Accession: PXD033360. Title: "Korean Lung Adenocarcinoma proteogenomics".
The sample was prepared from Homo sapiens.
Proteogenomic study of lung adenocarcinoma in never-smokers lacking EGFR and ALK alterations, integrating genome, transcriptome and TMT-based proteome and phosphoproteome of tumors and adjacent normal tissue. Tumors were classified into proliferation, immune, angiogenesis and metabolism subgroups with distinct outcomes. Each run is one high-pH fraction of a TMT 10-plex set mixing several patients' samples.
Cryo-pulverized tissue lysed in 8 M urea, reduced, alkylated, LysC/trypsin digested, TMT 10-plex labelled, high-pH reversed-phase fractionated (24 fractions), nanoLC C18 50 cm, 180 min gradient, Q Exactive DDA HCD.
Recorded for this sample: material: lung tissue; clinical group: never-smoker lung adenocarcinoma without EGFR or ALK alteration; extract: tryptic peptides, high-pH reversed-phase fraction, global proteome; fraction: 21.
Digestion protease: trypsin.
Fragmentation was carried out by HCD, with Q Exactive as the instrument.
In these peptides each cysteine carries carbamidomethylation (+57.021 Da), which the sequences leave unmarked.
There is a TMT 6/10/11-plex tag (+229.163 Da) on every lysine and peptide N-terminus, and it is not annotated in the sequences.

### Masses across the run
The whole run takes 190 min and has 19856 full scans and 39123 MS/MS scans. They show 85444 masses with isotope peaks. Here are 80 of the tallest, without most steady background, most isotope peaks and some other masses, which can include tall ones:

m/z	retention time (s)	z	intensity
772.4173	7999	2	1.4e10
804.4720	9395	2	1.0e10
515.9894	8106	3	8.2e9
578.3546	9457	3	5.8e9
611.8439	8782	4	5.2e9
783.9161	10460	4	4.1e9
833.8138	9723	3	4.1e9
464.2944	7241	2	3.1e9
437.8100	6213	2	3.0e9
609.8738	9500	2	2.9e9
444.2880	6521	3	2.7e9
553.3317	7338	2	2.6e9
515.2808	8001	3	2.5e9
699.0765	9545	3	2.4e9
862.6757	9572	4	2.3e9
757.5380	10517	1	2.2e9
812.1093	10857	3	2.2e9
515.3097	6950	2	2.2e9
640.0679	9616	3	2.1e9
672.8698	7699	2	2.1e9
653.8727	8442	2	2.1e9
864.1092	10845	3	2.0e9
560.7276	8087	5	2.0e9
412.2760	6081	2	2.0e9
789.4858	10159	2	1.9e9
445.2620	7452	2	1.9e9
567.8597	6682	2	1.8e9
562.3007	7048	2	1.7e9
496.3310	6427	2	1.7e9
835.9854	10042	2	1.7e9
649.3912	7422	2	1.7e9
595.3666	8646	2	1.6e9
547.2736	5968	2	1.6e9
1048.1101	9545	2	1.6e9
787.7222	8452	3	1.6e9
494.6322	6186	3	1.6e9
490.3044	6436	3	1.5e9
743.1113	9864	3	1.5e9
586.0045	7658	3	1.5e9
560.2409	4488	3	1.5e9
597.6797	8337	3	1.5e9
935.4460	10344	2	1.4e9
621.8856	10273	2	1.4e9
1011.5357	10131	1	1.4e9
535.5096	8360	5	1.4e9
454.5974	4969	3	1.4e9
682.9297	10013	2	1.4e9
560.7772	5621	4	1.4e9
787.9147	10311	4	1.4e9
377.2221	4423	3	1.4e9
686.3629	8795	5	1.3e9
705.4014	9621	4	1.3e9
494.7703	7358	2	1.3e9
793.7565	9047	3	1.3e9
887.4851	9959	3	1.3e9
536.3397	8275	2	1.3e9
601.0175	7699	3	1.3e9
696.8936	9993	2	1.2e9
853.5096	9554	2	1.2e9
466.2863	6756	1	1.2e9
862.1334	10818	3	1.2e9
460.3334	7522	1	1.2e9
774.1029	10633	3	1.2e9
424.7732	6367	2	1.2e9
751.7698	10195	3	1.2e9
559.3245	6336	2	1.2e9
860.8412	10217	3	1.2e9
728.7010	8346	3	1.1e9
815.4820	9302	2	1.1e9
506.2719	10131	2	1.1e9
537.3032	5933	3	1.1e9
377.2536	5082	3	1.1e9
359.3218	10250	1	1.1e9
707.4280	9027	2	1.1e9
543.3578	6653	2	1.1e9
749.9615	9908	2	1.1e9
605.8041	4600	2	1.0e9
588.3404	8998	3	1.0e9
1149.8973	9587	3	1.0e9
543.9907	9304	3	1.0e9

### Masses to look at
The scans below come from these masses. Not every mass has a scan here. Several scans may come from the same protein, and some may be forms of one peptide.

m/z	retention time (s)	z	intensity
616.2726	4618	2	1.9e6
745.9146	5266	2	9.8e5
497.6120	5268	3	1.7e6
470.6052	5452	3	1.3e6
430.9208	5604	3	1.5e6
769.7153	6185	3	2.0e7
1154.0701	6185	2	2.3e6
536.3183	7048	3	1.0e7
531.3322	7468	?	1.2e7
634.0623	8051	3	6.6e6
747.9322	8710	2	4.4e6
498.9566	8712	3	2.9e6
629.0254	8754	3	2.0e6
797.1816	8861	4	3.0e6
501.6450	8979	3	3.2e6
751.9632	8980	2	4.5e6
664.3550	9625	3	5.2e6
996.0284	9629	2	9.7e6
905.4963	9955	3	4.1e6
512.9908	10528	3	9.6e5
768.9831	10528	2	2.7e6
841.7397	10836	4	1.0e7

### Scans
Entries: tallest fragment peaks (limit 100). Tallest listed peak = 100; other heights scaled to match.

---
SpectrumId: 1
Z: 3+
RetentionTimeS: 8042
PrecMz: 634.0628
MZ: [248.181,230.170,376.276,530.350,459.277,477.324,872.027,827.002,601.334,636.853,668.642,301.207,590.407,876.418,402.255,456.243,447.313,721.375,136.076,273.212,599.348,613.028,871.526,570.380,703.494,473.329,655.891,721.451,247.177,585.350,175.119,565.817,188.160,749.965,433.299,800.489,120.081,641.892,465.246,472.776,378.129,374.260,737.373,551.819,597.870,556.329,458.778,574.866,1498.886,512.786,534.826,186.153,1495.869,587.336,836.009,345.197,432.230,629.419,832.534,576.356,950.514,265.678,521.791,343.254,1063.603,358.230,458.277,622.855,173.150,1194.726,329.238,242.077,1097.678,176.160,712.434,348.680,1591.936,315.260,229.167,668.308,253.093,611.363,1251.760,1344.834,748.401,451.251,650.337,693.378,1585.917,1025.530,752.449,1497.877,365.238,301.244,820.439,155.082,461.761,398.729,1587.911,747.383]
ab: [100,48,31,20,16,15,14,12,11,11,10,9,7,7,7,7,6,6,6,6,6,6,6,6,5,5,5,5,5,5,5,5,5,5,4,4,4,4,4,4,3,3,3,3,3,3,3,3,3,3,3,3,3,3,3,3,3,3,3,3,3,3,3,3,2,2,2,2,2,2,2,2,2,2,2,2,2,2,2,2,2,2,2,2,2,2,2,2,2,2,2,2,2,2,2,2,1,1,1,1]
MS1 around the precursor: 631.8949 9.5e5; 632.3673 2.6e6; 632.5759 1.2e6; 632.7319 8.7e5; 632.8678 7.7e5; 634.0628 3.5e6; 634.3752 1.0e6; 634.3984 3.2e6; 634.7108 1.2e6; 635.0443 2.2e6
Leading candidate: unidentified

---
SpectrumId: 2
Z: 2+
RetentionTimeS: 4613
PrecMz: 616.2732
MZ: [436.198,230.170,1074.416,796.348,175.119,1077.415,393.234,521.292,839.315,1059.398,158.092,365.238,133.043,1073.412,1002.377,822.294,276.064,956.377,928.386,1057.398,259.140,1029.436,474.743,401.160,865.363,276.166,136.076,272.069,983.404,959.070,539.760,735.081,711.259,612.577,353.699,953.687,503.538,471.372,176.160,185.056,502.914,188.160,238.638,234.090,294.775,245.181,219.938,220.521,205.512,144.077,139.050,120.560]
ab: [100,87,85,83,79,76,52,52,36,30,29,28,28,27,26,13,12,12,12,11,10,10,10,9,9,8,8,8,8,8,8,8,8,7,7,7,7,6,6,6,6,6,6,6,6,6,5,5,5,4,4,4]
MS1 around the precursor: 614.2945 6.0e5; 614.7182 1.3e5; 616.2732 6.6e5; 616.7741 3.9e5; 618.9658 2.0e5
Leading candidate: YQCDCTR [confident, 98%]
Fragment annotation: 133.043 (C(cam) immonium) | 136.076 (Y immonium) | 158.092 (y1-NH3) | 175.119 (y1) | 230.170 (whole tag) | 259.140 (y2-NH3) | 276.064 (int(CD)) | 276.166 (y2) | 365.238 (a1) | 393.234 (b1) | 436.198 (y3) | 521.292 (b2) | 711.259 (y5) | 796.348 (b4) | 822.294 (y6-NH3) | 839.315 (y6) | 928.386 (a5) | 956.377 (b5)

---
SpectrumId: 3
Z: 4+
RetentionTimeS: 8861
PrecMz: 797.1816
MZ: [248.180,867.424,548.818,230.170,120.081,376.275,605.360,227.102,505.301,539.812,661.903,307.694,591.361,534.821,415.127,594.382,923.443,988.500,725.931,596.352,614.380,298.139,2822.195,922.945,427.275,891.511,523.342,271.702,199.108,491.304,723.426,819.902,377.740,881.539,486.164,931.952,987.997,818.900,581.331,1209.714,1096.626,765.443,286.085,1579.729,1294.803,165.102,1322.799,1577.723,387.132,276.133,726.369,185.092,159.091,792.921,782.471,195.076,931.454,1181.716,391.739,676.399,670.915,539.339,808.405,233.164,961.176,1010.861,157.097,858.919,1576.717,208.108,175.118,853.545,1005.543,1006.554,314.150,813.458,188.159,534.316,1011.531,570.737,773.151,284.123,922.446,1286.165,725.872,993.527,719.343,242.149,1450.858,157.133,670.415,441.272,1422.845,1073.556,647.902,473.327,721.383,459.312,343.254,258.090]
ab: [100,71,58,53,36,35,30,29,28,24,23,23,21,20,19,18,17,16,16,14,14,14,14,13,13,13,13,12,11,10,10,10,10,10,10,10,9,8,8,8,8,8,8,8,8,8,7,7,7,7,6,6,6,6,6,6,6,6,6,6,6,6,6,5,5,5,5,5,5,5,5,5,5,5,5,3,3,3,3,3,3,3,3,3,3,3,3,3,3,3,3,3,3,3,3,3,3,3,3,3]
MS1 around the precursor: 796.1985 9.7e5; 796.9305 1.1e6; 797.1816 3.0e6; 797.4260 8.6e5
Leading candidate: LRDPAVQSLLQPGECERNPAEAFK as its M+2 isotope [confident, 99%]
Fragment annotation: 120.081 (F immonium) | 230.170 (whole tag) | 242.149 (int(LQ)) | 284.123 (int(DPA)) | 298.139 (int(PAE)) | 307.694 (b3++) | 343.254 (b1) | 376.275 (y1) | 391.739 (b5++) | 441.272 (b6++) | 505.301 (b7++) | 523.342 (y2) | 539.812 (b8-H2O++) | 548.818 (b8++) | 581.331 (y8++) | 594.382 (y3) | 596.352 (b9-H2O++) | 605.360 (b9++) | 614.380 (b3) | 661.903 (b10++) | 723.426 (y4) | 725.872 (y10++) | 725.931 (b11++) | 726.369 (y10++ iso1) | 765.443 (b5-NH3) | 782.471 (b5) | 818.900 (y12++) | 853.545 (a6) | 858.919 (y13-NH3++) | 867.424 (y13++) | 881.539 (b6) | 891.511 (y6) | 922.446 (y14-H2O++) | 922.945 (y14-NH3++) | 923.443 (y14-NH3++ iso1) | 931.454 (y14++) | 931.952 (y14++ iso1) | 987.997 (y15++) | 988.500 (y15++ iso1) | 1096.626 (b8) | 1181.716 (a9) | 1209.714 (b9) | 1294.803 (a10) | 1322.799 (b10) | 1450.858 (b11)

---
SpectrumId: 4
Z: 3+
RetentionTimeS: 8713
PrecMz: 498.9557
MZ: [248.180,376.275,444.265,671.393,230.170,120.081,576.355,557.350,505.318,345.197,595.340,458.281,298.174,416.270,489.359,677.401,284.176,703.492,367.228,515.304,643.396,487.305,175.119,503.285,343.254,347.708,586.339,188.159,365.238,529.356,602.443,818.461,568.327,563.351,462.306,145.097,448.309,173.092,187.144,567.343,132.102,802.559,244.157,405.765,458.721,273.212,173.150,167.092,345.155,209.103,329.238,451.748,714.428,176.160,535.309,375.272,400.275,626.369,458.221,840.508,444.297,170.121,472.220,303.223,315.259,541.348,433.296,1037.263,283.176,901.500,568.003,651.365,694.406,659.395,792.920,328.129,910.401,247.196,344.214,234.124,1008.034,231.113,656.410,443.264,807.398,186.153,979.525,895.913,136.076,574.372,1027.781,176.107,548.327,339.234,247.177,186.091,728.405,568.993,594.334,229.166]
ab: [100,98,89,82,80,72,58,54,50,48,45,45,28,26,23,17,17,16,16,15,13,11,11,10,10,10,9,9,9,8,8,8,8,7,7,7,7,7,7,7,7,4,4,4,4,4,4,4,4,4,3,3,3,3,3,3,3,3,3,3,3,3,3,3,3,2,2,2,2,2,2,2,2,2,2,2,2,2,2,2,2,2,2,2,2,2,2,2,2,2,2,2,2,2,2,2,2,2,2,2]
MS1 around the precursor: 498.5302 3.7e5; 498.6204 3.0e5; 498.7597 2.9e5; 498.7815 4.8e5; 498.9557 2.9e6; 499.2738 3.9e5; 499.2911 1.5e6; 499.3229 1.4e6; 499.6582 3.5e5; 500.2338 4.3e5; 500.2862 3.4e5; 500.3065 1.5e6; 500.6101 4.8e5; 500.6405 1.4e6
Leading candidate: DVINFTAEK [confident, 99%]
Fragment annotation: 120.081 (F immonium) | 145.097 (int(TA-CO)) | 173.092 (int(TA)) | 230.170 (whole tag) | 244.157 (y2-H2O++) | 345.197 (b1) | 376.275 (y1) | 416.270 (a2) | 444.265 (b2) | 487.305 (y2-H2O) | 505.318 (y2) | 529.356 (a3) | 557.350 (b3) | 576.355 (y3) | 643.396 (a4) | 659.395 (y4-H2O) | 671.393 (b4) | 677.401 (y4) | 818.461 (b5) | 901.500 (b6-H2O)

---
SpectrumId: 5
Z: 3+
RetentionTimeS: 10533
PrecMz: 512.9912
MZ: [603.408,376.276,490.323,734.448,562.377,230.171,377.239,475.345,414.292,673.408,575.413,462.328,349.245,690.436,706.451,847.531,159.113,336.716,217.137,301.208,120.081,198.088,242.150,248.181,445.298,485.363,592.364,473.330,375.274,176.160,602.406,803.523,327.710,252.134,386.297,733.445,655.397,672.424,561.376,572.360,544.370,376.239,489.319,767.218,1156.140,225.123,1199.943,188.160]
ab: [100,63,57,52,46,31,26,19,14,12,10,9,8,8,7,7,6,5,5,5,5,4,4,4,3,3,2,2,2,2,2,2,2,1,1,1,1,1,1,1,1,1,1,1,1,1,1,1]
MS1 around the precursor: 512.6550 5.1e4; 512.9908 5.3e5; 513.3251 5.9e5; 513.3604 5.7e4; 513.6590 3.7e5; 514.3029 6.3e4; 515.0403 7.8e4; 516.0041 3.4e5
Leading candidate: FLLMLQSVK [confident, 99%]
Fragment annotation: 120.081 (F immonium) | 230.171 (whole tag) | 242.150 (int(LQ)) | 336.716 (y4-H2O++) | 349.245 (a1) | 376.276 (y1) | 377.239 (b1) | 462.328 (a2) | 475.345 (y2) | 490.323 (b2) | 544.370 (y3-H2O) | 562.377 (y3) | 572.360 (y8-NH3++) | 575.413 (a3) | 603.408 (b3) | 672.424 (y4-H2O) | 673.408 (y4-NH3) | 690.436 (y4) | 706.451 (a4) | 734.448 (b4) | 803.523 (y5) | 847.531 (b5)

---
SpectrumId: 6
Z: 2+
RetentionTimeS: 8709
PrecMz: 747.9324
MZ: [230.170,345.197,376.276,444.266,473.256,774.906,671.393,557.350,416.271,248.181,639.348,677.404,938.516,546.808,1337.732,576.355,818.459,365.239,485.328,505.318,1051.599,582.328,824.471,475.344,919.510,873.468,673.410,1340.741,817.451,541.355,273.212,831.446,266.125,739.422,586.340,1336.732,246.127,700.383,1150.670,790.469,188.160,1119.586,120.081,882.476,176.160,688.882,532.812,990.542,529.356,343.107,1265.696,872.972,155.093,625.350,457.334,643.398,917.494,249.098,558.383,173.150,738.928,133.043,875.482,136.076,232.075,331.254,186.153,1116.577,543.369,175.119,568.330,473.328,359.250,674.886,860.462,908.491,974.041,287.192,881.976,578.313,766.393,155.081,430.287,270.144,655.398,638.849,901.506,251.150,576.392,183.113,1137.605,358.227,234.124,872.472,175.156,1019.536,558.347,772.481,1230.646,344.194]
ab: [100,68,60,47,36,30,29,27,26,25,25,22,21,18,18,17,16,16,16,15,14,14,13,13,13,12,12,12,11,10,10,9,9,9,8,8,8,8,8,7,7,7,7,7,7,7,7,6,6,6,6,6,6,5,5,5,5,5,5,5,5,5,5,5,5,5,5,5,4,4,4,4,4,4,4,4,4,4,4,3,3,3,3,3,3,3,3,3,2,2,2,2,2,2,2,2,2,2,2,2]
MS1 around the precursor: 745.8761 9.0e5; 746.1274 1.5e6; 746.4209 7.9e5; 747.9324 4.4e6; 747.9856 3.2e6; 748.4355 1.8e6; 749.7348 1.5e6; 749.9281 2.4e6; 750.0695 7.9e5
The same neutral mass as scan 4, in a different charge state and at about the same time. Recurring here: that scan's b2, b3, b4, b5, y1, y2, y3 and y4.
Leading candidate: DVINFTAEK [confident, 99%]
Fragment annotation: 120.081 (F immonium) | 230.170 (whole tag) | 345.197 (b1) | 359.250 (y1-NH3) | 376.276 (y1) | 416.271 (a2) | 444.266 (b2) | 505.318 (y2) | 529.356 (a3) | 557.350 (b3) | 558.347 (y3-H2O) | 576.355 (y3) | 643.398 (a4) | 671.393 (b4) | 677.404 (y4) | 738.928 (precursor-H2O++) | 739.422 (precursor-NH3++) | 790.469 (a5) | 818.459 (b5) | 824.471 (y5) | 901.506 (b6-H2O) | 919.510 (b6) | 938.516 (y6) | 990.542 (b7) | 1051.599 (y7) | 1119.586 (b8) | 1150.670 (y8)

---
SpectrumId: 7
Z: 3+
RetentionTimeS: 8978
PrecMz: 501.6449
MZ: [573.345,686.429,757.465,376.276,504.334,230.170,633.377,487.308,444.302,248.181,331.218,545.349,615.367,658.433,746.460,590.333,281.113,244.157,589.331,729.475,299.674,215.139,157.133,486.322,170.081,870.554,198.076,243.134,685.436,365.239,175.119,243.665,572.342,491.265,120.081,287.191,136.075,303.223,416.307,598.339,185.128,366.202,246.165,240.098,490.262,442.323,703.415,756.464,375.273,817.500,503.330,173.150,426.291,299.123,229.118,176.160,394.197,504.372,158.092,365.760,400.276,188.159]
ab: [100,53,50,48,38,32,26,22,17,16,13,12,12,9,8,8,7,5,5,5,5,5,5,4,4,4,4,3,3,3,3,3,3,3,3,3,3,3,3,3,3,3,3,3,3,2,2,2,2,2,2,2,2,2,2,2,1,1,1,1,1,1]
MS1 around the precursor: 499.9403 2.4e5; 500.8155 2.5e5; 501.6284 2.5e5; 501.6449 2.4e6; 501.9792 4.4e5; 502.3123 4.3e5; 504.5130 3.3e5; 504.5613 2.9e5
Leading candidate: TLEIALEQK [confident, 99%]
Fragment annotation: 157.133 (int(IA-CO)) | 185.128 (int(IA)) | 215.139 (int(LE-CO)) | 230.170 (whole tag) | 243.134 (int(LE)) | 244.157 (y2-NH3++) | 303.223 (a1) | 331.218 (b1) | 376.276 (y1) | 416.307 (a2) | 426.291 (b2-H2O) | 444.302 (b2) | 486.322 (y2-H2O) | 487.308 (y2-NH3) | 504.334 (y2) | 545.349 (a3) | 573.345 (b3) | 615.367 (y3-H2O) | 633.377 (y3) | 658.433 (a4) | 686.429 (b4) | 729.475 (a5) | 746.460 (y4) | 757.465 (b5) | 817.500 (y5) | 870.554 (b6)

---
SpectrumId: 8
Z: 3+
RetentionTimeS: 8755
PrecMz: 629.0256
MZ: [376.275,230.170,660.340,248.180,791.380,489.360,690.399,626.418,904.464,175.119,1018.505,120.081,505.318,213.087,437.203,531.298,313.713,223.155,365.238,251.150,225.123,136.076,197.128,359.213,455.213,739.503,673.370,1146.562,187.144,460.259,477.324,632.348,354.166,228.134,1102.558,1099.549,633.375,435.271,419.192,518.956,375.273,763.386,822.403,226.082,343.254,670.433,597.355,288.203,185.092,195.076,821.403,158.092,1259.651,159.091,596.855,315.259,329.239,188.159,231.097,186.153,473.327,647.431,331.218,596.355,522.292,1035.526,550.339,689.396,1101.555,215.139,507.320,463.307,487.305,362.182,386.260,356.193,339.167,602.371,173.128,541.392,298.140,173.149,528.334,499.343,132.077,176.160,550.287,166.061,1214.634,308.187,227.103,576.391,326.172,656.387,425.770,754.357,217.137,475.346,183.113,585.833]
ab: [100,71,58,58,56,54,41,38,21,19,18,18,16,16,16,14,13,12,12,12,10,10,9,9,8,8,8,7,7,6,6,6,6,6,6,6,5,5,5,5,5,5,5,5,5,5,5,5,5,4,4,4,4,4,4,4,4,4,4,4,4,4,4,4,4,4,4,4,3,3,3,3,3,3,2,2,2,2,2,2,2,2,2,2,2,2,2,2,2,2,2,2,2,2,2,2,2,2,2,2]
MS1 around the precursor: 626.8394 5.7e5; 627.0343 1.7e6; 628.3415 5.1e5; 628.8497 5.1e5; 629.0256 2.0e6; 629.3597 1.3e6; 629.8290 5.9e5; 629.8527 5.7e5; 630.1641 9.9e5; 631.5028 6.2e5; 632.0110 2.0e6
Leading candidate: ETAEMLNQLHIK [confident, 99%]
Fragment annotation: 223.155 (int(LH-CO)) | 228.134 (int(LN)) | 230.170 (whole tag) | 251.150 (int(LH)) | 313.713 (y3++) | 331.218 (a1) | 356.193 (int(LNQ)) | 359.213 (b1) | 376.275 (y1) | 425.770 (y5-NH3++) | 460.259 (b2) | 489.360 (y2) | 531.298 (b3) | 626.418 (y3) | 632.348 (a4) | 660.340 (b4) | 739.503 (y4) | 763.386 (a5) | 791.380 (b5) | 904.464 (b6) | 1018.505 (b7) | 1146.562 (b8) | 1259.651 (b9)

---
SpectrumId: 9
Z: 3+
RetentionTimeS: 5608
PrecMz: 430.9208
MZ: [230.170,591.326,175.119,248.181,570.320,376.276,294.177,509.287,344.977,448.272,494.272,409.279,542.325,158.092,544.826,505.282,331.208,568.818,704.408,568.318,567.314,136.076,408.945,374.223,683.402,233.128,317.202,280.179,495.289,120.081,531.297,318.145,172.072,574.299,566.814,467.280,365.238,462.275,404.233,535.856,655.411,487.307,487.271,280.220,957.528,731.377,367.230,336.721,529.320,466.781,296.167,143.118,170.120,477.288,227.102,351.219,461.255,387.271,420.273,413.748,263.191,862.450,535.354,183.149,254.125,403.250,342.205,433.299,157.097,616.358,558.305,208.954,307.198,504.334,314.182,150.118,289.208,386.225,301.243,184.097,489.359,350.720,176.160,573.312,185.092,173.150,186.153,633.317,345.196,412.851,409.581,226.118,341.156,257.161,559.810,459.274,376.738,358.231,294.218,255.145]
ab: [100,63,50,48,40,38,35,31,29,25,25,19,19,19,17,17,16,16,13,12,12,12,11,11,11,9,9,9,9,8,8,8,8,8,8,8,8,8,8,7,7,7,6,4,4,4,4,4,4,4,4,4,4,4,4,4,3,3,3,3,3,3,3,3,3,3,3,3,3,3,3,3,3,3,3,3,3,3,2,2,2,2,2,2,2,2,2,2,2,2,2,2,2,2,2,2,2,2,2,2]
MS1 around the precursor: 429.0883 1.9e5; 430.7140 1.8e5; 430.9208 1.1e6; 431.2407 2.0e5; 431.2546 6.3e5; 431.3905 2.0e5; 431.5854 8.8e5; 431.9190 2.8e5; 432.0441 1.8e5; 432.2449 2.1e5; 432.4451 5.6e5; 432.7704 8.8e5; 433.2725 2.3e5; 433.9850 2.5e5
Leading candidate: SGGRLPYGVR [confident, 99%]
Fragment annotation: 136.076 (Y immonium) | 158.092 (y1-NH3) | 175.119 (y1) | 230.170 (whole tag) | 257.161 (y2-NH3) | 289.208 (a1) | 294.177 (b4++) | 296.167 (y5++) | 314.182 (y3-NH3) | 317.202 (b1) | 318.145 (int(PYG)) | 331.208 (y3) | 342.205 (b5-NH3++) | 350.720 (b5++) | 374.223 (b2) | 403.250 (a3) | 459.274 (y8++) | 494.272 (y4) | 509.287 (b8++) | 570.320 (b4-NH3) | 574.299 (y5-NH3) | 591.326 (y5) | 683.402 (b5-NH3) | 704.408 (y6) | 957.528 (y9-NH3)

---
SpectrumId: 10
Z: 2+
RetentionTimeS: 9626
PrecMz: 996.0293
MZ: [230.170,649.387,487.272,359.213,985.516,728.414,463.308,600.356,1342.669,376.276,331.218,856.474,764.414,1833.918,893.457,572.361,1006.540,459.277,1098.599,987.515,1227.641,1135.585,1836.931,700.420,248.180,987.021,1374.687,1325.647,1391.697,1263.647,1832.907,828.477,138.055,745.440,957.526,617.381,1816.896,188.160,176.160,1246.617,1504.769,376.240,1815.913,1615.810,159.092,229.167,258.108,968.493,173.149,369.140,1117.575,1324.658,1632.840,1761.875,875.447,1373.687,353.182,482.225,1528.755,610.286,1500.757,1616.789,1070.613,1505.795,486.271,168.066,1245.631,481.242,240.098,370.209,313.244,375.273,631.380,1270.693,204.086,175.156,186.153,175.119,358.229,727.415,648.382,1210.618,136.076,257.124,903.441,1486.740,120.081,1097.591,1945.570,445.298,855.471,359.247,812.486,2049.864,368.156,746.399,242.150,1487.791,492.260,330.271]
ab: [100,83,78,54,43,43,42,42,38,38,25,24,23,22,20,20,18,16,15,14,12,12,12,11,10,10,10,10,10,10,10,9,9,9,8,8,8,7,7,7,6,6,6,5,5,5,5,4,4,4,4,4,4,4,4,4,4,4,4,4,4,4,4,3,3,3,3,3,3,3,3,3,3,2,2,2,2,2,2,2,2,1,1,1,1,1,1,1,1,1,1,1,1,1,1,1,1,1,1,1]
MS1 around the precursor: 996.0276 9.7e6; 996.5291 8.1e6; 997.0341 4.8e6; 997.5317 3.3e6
Leading candidate: EQLQQEIEDWSK [confident, 99%]
Fragment annotation: 159.092 (W immonium) | 230.170 (whole tag) | 240.098 (int(QE-H2O)) | 242.150 (int(QL)) | 257.124 (int(QQ)) | 258.108 (int(QE)) | 331.218 (a1) | 359.213 (b1) | 359.247 (y1-NH3) | 370.209 (int(QLQ)) | 376.276 (y1) | 445.298 (y2-H2O) | 459.277 (a2) | 463.308 (y2) | 487.272 (b2) | 572.361 (a3) | 600.356 (b3) | 631.380 (y3-H2O) | 649.387 (y3) | 700.420 (a4) | 728.414 (b4) | 746.399 (y4-H2O) | 764.414 (y4) | 828.477 (a5) | 856.474 (b5) | 875.447 (y5-H2O) | 893.457 (y5) | 957.526 (a6) | 968.493 (b6-NH3) | 985.516 (b6) | 987.021 (precursor-H2O++) | 987.515 (precursor-NH3++) | 1006.540 (y6) | 1098.599 (b7) | 1117.575 (y7-H2O) | 1135.585 (y7) | 1210.618 (b8-NH3) | 1227.641 (b8) | 1245.631 (y8-H2O) | 1246.617 (y8-NH3) | 1263.647 (y8) | 1324.658 (b9-H2O) | 1325.647 (b9-NH3) | 1342.669 (b9) | 1373.687 (y9-H2O) | 1391.697 (y9) | 1500.757 (a10) | 1528.755 (b10) | 1632.840 (y11)

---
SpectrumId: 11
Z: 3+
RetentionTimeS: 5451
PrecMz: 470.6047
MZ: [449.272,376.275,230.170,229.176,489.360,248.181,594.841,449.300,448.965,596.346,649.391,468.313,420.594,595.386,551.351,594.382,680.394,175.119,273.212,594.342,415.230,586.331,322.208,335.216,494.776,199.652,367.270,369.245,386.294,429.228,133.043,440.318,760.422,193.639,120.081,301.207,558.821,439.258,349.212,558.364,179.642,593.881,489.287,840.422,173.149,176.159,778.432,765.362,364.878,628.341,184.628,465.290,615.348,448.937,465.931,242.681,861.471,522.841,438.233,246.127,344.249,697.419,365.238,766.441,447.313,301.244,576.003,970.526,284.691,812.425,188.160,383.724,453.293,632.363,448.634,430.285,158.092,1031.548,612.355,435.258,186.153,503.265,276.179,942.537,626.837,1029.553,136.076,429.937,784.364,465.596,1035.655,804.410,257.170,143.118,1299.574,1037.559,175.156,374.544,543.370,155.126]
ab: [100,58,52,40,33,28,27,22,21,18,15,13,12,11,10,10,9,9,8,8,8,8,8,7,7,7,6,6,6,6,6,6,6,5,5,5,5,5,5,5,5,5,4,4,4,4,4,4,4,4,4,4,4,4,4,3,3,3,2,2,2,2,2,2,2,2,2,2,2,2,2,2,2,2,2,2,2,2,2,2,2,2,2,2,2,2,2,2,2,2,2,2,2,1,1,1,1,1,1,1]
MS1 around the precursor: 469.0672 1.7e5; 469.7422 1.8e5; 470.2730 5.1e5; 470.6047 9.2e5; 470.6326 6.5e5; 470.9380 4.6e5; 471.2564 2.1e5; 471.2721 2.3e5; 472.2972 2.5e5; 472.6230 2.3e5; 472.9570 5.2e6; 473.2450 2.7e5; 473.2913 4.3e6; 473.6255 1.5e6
Leading candidate: RVM[Oxidation]ECLK [confident, 99%]
Fragment annotation: 133.043 (C(cam) immonium) | 193.639 (b1++) | 230.170 (whole tag) | 376.275 (y1) | 449.272 (precursor-CH4SO+++) | 468.313 (b2-NH3) | 489.360 (y2) | 615.348 (b3-NH3) | 649.391 (y3) | 697.419 (b4-CH4SO) | 760.422 (y4-H2O) | 778.432 (y4) | 861.471 (y5-CH4SO) | 970.526 (b6-CH4SO)

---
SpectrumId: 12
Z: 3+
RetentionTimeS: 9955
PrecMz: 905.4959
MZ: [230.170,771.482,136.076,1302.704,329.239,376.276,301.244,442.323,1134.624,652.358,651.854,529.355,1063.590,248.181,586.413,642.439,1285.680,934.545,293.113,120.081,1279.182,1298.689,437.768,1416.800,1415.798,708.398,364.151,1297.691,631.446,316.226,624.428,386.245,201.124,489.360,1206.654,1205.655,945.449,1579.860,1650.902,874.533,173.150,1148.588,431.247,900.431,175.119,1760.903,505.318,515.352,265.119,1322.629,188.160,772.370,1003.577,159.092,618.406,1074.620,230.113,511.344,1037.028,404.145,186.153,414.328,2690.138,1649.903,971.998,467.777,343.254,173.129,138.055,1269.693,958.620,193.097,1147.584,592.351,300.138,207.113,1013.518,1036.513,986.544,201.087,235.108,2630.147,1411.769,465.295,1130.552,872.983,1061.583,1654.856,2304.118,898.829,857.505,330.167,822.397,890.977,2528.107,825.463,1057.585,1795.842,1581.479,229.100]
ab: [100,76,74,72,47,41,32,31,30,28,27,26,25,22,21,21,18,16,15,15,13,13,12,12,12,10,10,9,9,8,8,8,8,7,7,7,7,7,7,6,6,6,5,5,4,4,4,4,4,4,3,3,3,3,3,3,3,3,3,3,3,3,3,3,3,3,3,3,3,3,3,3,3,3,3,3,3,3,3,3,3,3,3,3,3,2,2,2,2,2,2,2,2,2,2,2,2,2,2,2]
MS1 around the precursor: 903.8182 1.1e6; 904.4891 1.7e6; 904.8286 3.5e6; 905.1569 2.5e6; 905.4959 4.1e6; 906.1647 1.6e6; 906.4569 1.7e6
Leading candidate: VISLEYEAYLPMAENEVRK as its M+2 isotope [confident, 99%]
Fragment annotation: 136.076 (Y immonium) | 173.129 (int(IS-CO)) | 201.087 (int(EA)) | 201.124 (int(IS)) | 207.113 (int(AY-CO)) | 229.100 (int(PM)) | 230.170 (whole tag) | 235.108 (int(AY)) | 265.119 (int(EY-CO)) | 293.113 (int(EY)) | 300.138 (int(PMA)) | 301.244 (a1) | 316.226 (y3++) | 329.239 (b1) | 330.167 (int(SLE)) | 364.151 (int(YEA)) | 376.276 (y1) | 414.328 (a2) | 437.768 (y5++) | 442.323 (b2) | 511.344 (b3-H2O) | 515.352 (y2-NH3) | 529.355 (b3) | 624.428 (b4-H2O) | 631.446 (y3) | 642.439 (b4) | 651.854 (y9++) | 652.358 (y9++ iso1) | 708.398 (y10++) | 771.482 (b5) | 857.505 (y5-NH3) | 874.533 (y5) | 898.829 (precursor-H2O+++) | 934.545 (b6) | 986.544 (y6-NH3) | 1003.577 (y6) | 1057.585 (y7-NH3) | 1063.590 (b7) | 1074.620 (y7) | 1134.624 (b8) | 1205.655 (y8) | 1206.654 (y8 iso1) | 1269.693 (a9) | 1285.680 (y9-NH3) | 1297.691 (b9) | 1298.689 (b9 iso1) | 1302.704 (y9) | 1415.798 (y10) | 1416.800 (y10 iso1) | 1649.903 (y12) | 1650.902 (y12 iso1)

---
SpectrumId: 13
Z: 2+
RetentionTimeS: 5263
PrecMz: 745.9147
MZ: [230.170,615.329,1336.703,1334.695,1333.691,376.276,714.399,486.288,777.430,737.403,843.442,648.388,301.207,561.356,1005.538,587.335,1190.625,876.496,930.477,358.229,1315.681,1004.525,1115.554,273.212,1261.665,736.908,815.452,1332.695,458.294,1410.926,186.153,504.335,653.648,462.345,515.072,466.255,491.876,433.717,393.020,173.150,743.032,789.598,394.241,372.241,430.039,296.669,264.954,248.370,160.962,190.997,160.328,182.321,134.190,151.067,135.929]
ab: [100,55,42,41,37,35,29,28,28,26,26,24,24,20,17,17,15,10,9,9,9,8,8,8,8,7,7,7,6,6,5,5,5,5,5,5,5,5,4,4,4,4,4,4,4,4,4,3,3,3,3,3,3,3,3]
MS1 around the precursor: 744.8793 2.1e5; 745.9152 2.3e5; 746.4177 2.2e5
Leading candidate: AGQEVESGQK [confident, 99%]
Fragment annotation: 230.170 (whole tag) | 273.212 (a1) | 301.207 (b1) | 358.229 (b2) | 376.276 (y1) | 458.294 (a3) | 486.288 (b3) | 504.335 (y2) | 561.356 (y3) | 587.335 (a4) | 615.329 (b4) | 648.388 (y4) | 714.399 (b5) | 736.908 (precursor-H2O++) | 737.403 (precursor-NH3++) | 777.430 (y5) | 815.452 (a6) | 843.442 (b6) | 876.496 (y6) | 930.477 (b7) | 1005.538 (y7) | 1115.554 (b9) | 1190.625 (y9)

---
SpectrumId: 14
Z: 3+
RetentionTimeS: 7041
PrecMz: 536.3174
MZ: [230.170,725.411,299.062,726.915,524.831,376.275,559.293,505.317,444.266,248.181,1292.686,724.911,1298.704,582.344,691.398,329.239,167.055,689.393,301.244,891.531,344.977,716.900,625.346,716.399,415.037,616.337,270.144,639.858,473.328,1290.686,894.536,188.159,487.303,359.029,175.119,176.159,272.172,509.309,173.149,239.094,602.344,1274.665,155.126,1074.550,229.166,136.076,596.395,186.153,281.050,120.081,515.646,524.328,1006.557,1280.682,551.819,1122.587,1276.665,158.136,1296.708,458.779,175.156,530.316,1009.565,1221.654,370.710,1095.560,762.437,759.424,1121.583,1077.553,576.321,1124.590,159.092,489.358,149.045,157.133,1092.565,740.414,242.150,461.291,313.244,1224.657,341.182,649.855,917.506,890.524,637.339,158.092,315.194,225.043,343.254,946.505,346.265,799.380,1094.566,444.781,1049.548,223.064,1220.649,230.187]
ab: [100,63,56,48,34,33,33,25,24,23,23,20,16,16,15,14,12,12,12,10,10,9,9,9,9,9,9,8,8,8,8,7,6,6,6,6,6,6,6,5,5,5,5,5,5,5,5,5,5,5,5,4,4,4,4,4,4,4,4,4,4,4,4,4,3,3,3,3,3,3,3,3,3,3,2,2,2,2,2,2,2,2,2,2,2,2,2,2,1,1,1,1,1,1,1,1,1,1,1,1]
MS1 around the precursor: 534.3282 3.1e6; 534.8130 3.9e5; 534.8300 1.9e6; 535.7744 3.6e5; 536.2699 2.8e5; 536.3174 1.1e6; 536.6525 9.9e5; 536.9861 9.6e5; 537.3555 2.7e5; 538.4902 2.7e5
Leading candidate: VDDKWEK [confident, 99%]
Fragment annotation: 159.092 (W immonium) | 230.170 (whole tag) | 301.244 (a1) | 329.239 (b1) | 376.275 (y1) | 444.266 (b2) | 458.779 (b4++) | 487.303 (y2-H2O) | 505.317 (y2) | 524.831 (y4++) | 530.316 (precursor-H2O+++) | 551.819 (b5++) | 559.293 (b3) | 582.344 (y5++) | 616.337 (b6++) | 639.858 (y6++) | 691.398 (y3)

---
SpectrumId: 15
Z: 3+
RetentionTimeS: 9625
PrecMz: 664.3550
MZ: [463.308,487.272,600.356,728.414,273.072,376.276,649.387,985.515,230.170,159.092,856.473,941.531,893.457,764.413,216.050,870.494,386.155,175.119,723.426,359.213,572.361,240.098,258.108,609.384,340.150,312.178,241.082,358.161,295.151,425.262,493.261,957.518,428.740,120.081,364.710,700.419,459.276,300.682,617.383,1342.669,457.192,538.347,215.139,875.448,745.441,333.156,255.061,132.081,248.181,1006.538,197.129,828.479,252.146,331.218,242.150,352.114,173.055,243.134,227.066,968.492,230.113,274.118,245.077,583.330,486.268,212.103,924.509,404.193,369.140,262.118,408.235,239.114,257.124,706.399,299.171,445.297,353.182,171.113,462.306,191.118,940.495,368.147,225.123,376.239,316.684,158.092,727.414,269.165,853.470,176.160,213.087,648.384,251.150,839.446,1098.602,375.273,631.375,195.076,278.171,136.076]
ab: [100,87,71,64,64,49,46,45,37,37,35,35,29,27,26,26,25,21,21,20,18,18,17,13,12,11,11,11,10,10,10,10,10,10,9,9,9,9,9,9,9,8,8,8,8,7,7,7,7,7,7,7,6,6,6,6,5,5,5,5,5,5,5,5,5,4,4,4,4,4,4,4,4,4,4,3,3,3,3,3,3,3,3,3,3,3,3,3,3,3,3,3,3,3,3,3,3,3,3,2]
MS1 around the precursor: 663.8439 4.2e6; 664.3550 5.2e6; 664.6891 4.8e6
The same neutral mass as scan 10, at another charge and at about the same time. Recurring here: that scan's b7, b9, y1, y2, y3, y4, y5 and y6.
Leading candidate: EQLQQEIEDWSK [confident, 99%]
Fragment annotation: 159.092 (W immonium) | 215.139 (int(EI-CO)) | 225.123 (int(EI-H2O)) | 227.066 (int(ED-H2O)) | 230.113 (int(QE-CO)) | 230.170 (whole tag) | 240.098 (int(QE-H2O)) | 242.150 (int(QL)) | 243.134 (int(EI)) | 245.077 (int(ED)) | 257.124 (int(QQ)) | 258.108 (int(QE)) | 274.118 (int(WS)) | 316.684 (y3-NH3++) | 331.218 (a1) | 340.150 (int(IED-H2O)) | 358.161 (int(IED)) | 359.213 (b1) | 376.276 (y1) | 445.297 (y2-H2O) | 459.276 (a2) | 463.308 (y2) | 487.272 (b2) | 572.361 (a3) | 583.330 (b3-NH3) | 600.356 (b3) | 631.375 (y3-H2O) | 649.387 (y3) | 700.419 (a4) | 728.414 (b4) | 764.413 (y4) | 828.479 (a5) | 839.446 (b5-NH3) | 856.473 (b5) | 875.448 (y5-H2O) | 893.457 (y5) | 957.518 (a6) | 968.492 (b6-NH3) | 985.515 (b6) | 1006.538 (y6) | 1098.602 (b7) | 1342.669 (b9)

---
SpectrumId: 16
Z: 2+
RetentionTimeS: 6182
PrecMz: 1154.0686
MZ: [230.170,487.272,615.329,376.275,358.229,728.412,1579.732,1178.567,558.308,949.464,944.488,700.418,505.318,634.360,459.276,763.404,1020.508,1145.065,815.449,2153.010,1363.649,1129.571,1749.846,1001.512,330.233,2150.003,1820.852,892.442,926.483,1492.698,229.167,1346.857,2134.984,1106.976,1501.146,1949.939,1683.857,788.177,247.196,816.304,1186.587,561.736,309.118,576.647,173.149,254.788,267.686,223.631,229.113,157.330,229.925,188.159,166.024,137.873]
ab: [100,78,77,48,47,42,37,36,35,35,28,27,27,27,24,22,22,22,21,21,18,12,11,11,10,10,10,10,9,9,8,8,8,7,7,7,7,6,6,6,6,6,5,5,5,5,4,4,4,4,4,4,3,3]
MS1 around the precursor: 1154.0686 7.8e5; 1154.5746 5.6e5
Leading candidate: QEAGISEGQGTAGEEEEK [confident, 99%]
Fragment annotation: 230.170 (whole tag) | 330.233 (a1) | 358.229 (b1) | 376.275 (y1) | 459.276 (a2) | 487.272 (b2) | 505.318 (y2) | 558.308 (b3) | 615.329 (b4) | 634.360 (y3) | 700.418 (a5) | 728.412 (b5) | 763.404 (y4) | 815.449 (b6) | 892.442 (y5) | 926.483 (b7-H2O) | 944.488 (b7) | 949.464 (y6) | 1001.512 (b8) | 1020.508 (y7) | 1129.571 (b9) | 1145.065 (precursor-H2O++) | 1178.567 (y9) | 1186.587 (b10) | 1363.649 (y11) | 1492.698 (y12) | 1579.732 (y13) | 1749.846 (y15) | 1820.852 (y16) | 1949.939 (y17)

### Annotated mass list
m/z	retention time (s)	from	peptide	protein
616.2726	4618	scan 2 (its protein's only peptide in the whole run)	YQCDCTR	PTGS1 (rests on one peptide)
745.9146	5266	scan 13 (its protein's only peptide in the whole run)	AGQEVESGQK	PDCD11 (rests on one peptide)
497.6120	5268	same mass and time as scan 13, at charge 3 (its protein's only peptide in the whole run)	AGQEVESGQK	PDCD11 (rests on one peptide)
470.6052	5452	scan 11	RVM[Oxidation]ECLK	VPS35
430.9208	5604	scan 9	SGGRLPYGVR	ERC1
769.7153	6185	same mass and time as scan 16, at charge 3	QEAGISEGQGTAGEEEEK	DENR
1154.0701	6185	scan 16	QEAGISEGQGTAGEEEEK	DENR
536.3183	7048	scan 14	VDDKWEK	VPS35
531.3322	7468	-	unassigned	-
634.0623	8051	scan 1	unassigned	-
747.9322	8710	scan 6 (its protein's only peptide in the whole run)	DVINFTAEK	MOCS2 (rests on one peptide)
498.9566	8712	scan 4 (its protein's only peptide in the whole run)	DVINFTAEK	MOCS2 (rests on one peptide)
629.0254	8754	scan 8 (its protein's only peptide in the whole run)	ETAEMLNQLHIK	ANKRD50 (rests on one peptide)
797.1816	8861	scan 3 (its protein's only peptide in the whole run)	LRDPAVQSLLQPGECERNPAEAFK as its M+2 isotope	ANKRD50 (rests on one peptide)
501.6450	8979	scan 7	TLEIALEQK	ERC1
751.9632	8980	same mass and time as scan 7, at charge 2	TLEIALEQK	ERC1
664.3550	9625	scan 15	EQLQQEIEDWSK	MIA3
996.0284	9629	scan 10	EQLQQEIEDWSK	MIA3
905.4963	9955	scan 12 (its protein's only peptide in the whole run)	VISLEYEAYLPMAENEVRK as its M+2 isotope	MOCS2 (rests on one peptide)
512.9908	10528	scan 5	FLLMLQSVK	NAA15 (or a close relative)
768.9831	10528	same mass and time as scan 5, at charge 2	FLLMLQSVK	NAA15 (or a close relative)
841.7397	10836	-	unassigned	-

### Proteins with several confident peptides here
- Scans 3 and 8: 2 peptides of Ankyrin repeat domain-containing protein 50 (ANKRD50, Q9ULJ7). These scans cover residues 147-170 and 287-298 of its 1429 residues.
- Scans 4, 6 and 12: 2 peptides of Molybdopterin synthase catalytic subunit (MOCS2, O96007). These scans cover residues 45-53 and 87-105 of its 188 residues.
- Scans 7 and 9: 2 peptides of ELKS/Rab6-interacting/CAST family member 1 (ERC1, Q8IUD2). These scans cover residues 94-103 and 698-706 of its 1116 residues.
- Scans 11 and 14: 2 peptides of Vacuolar protein sorting-associated protein 35 (VPS35, Q96QK1). These scans cover residues 549-555 and 695-701 of its 796 residues.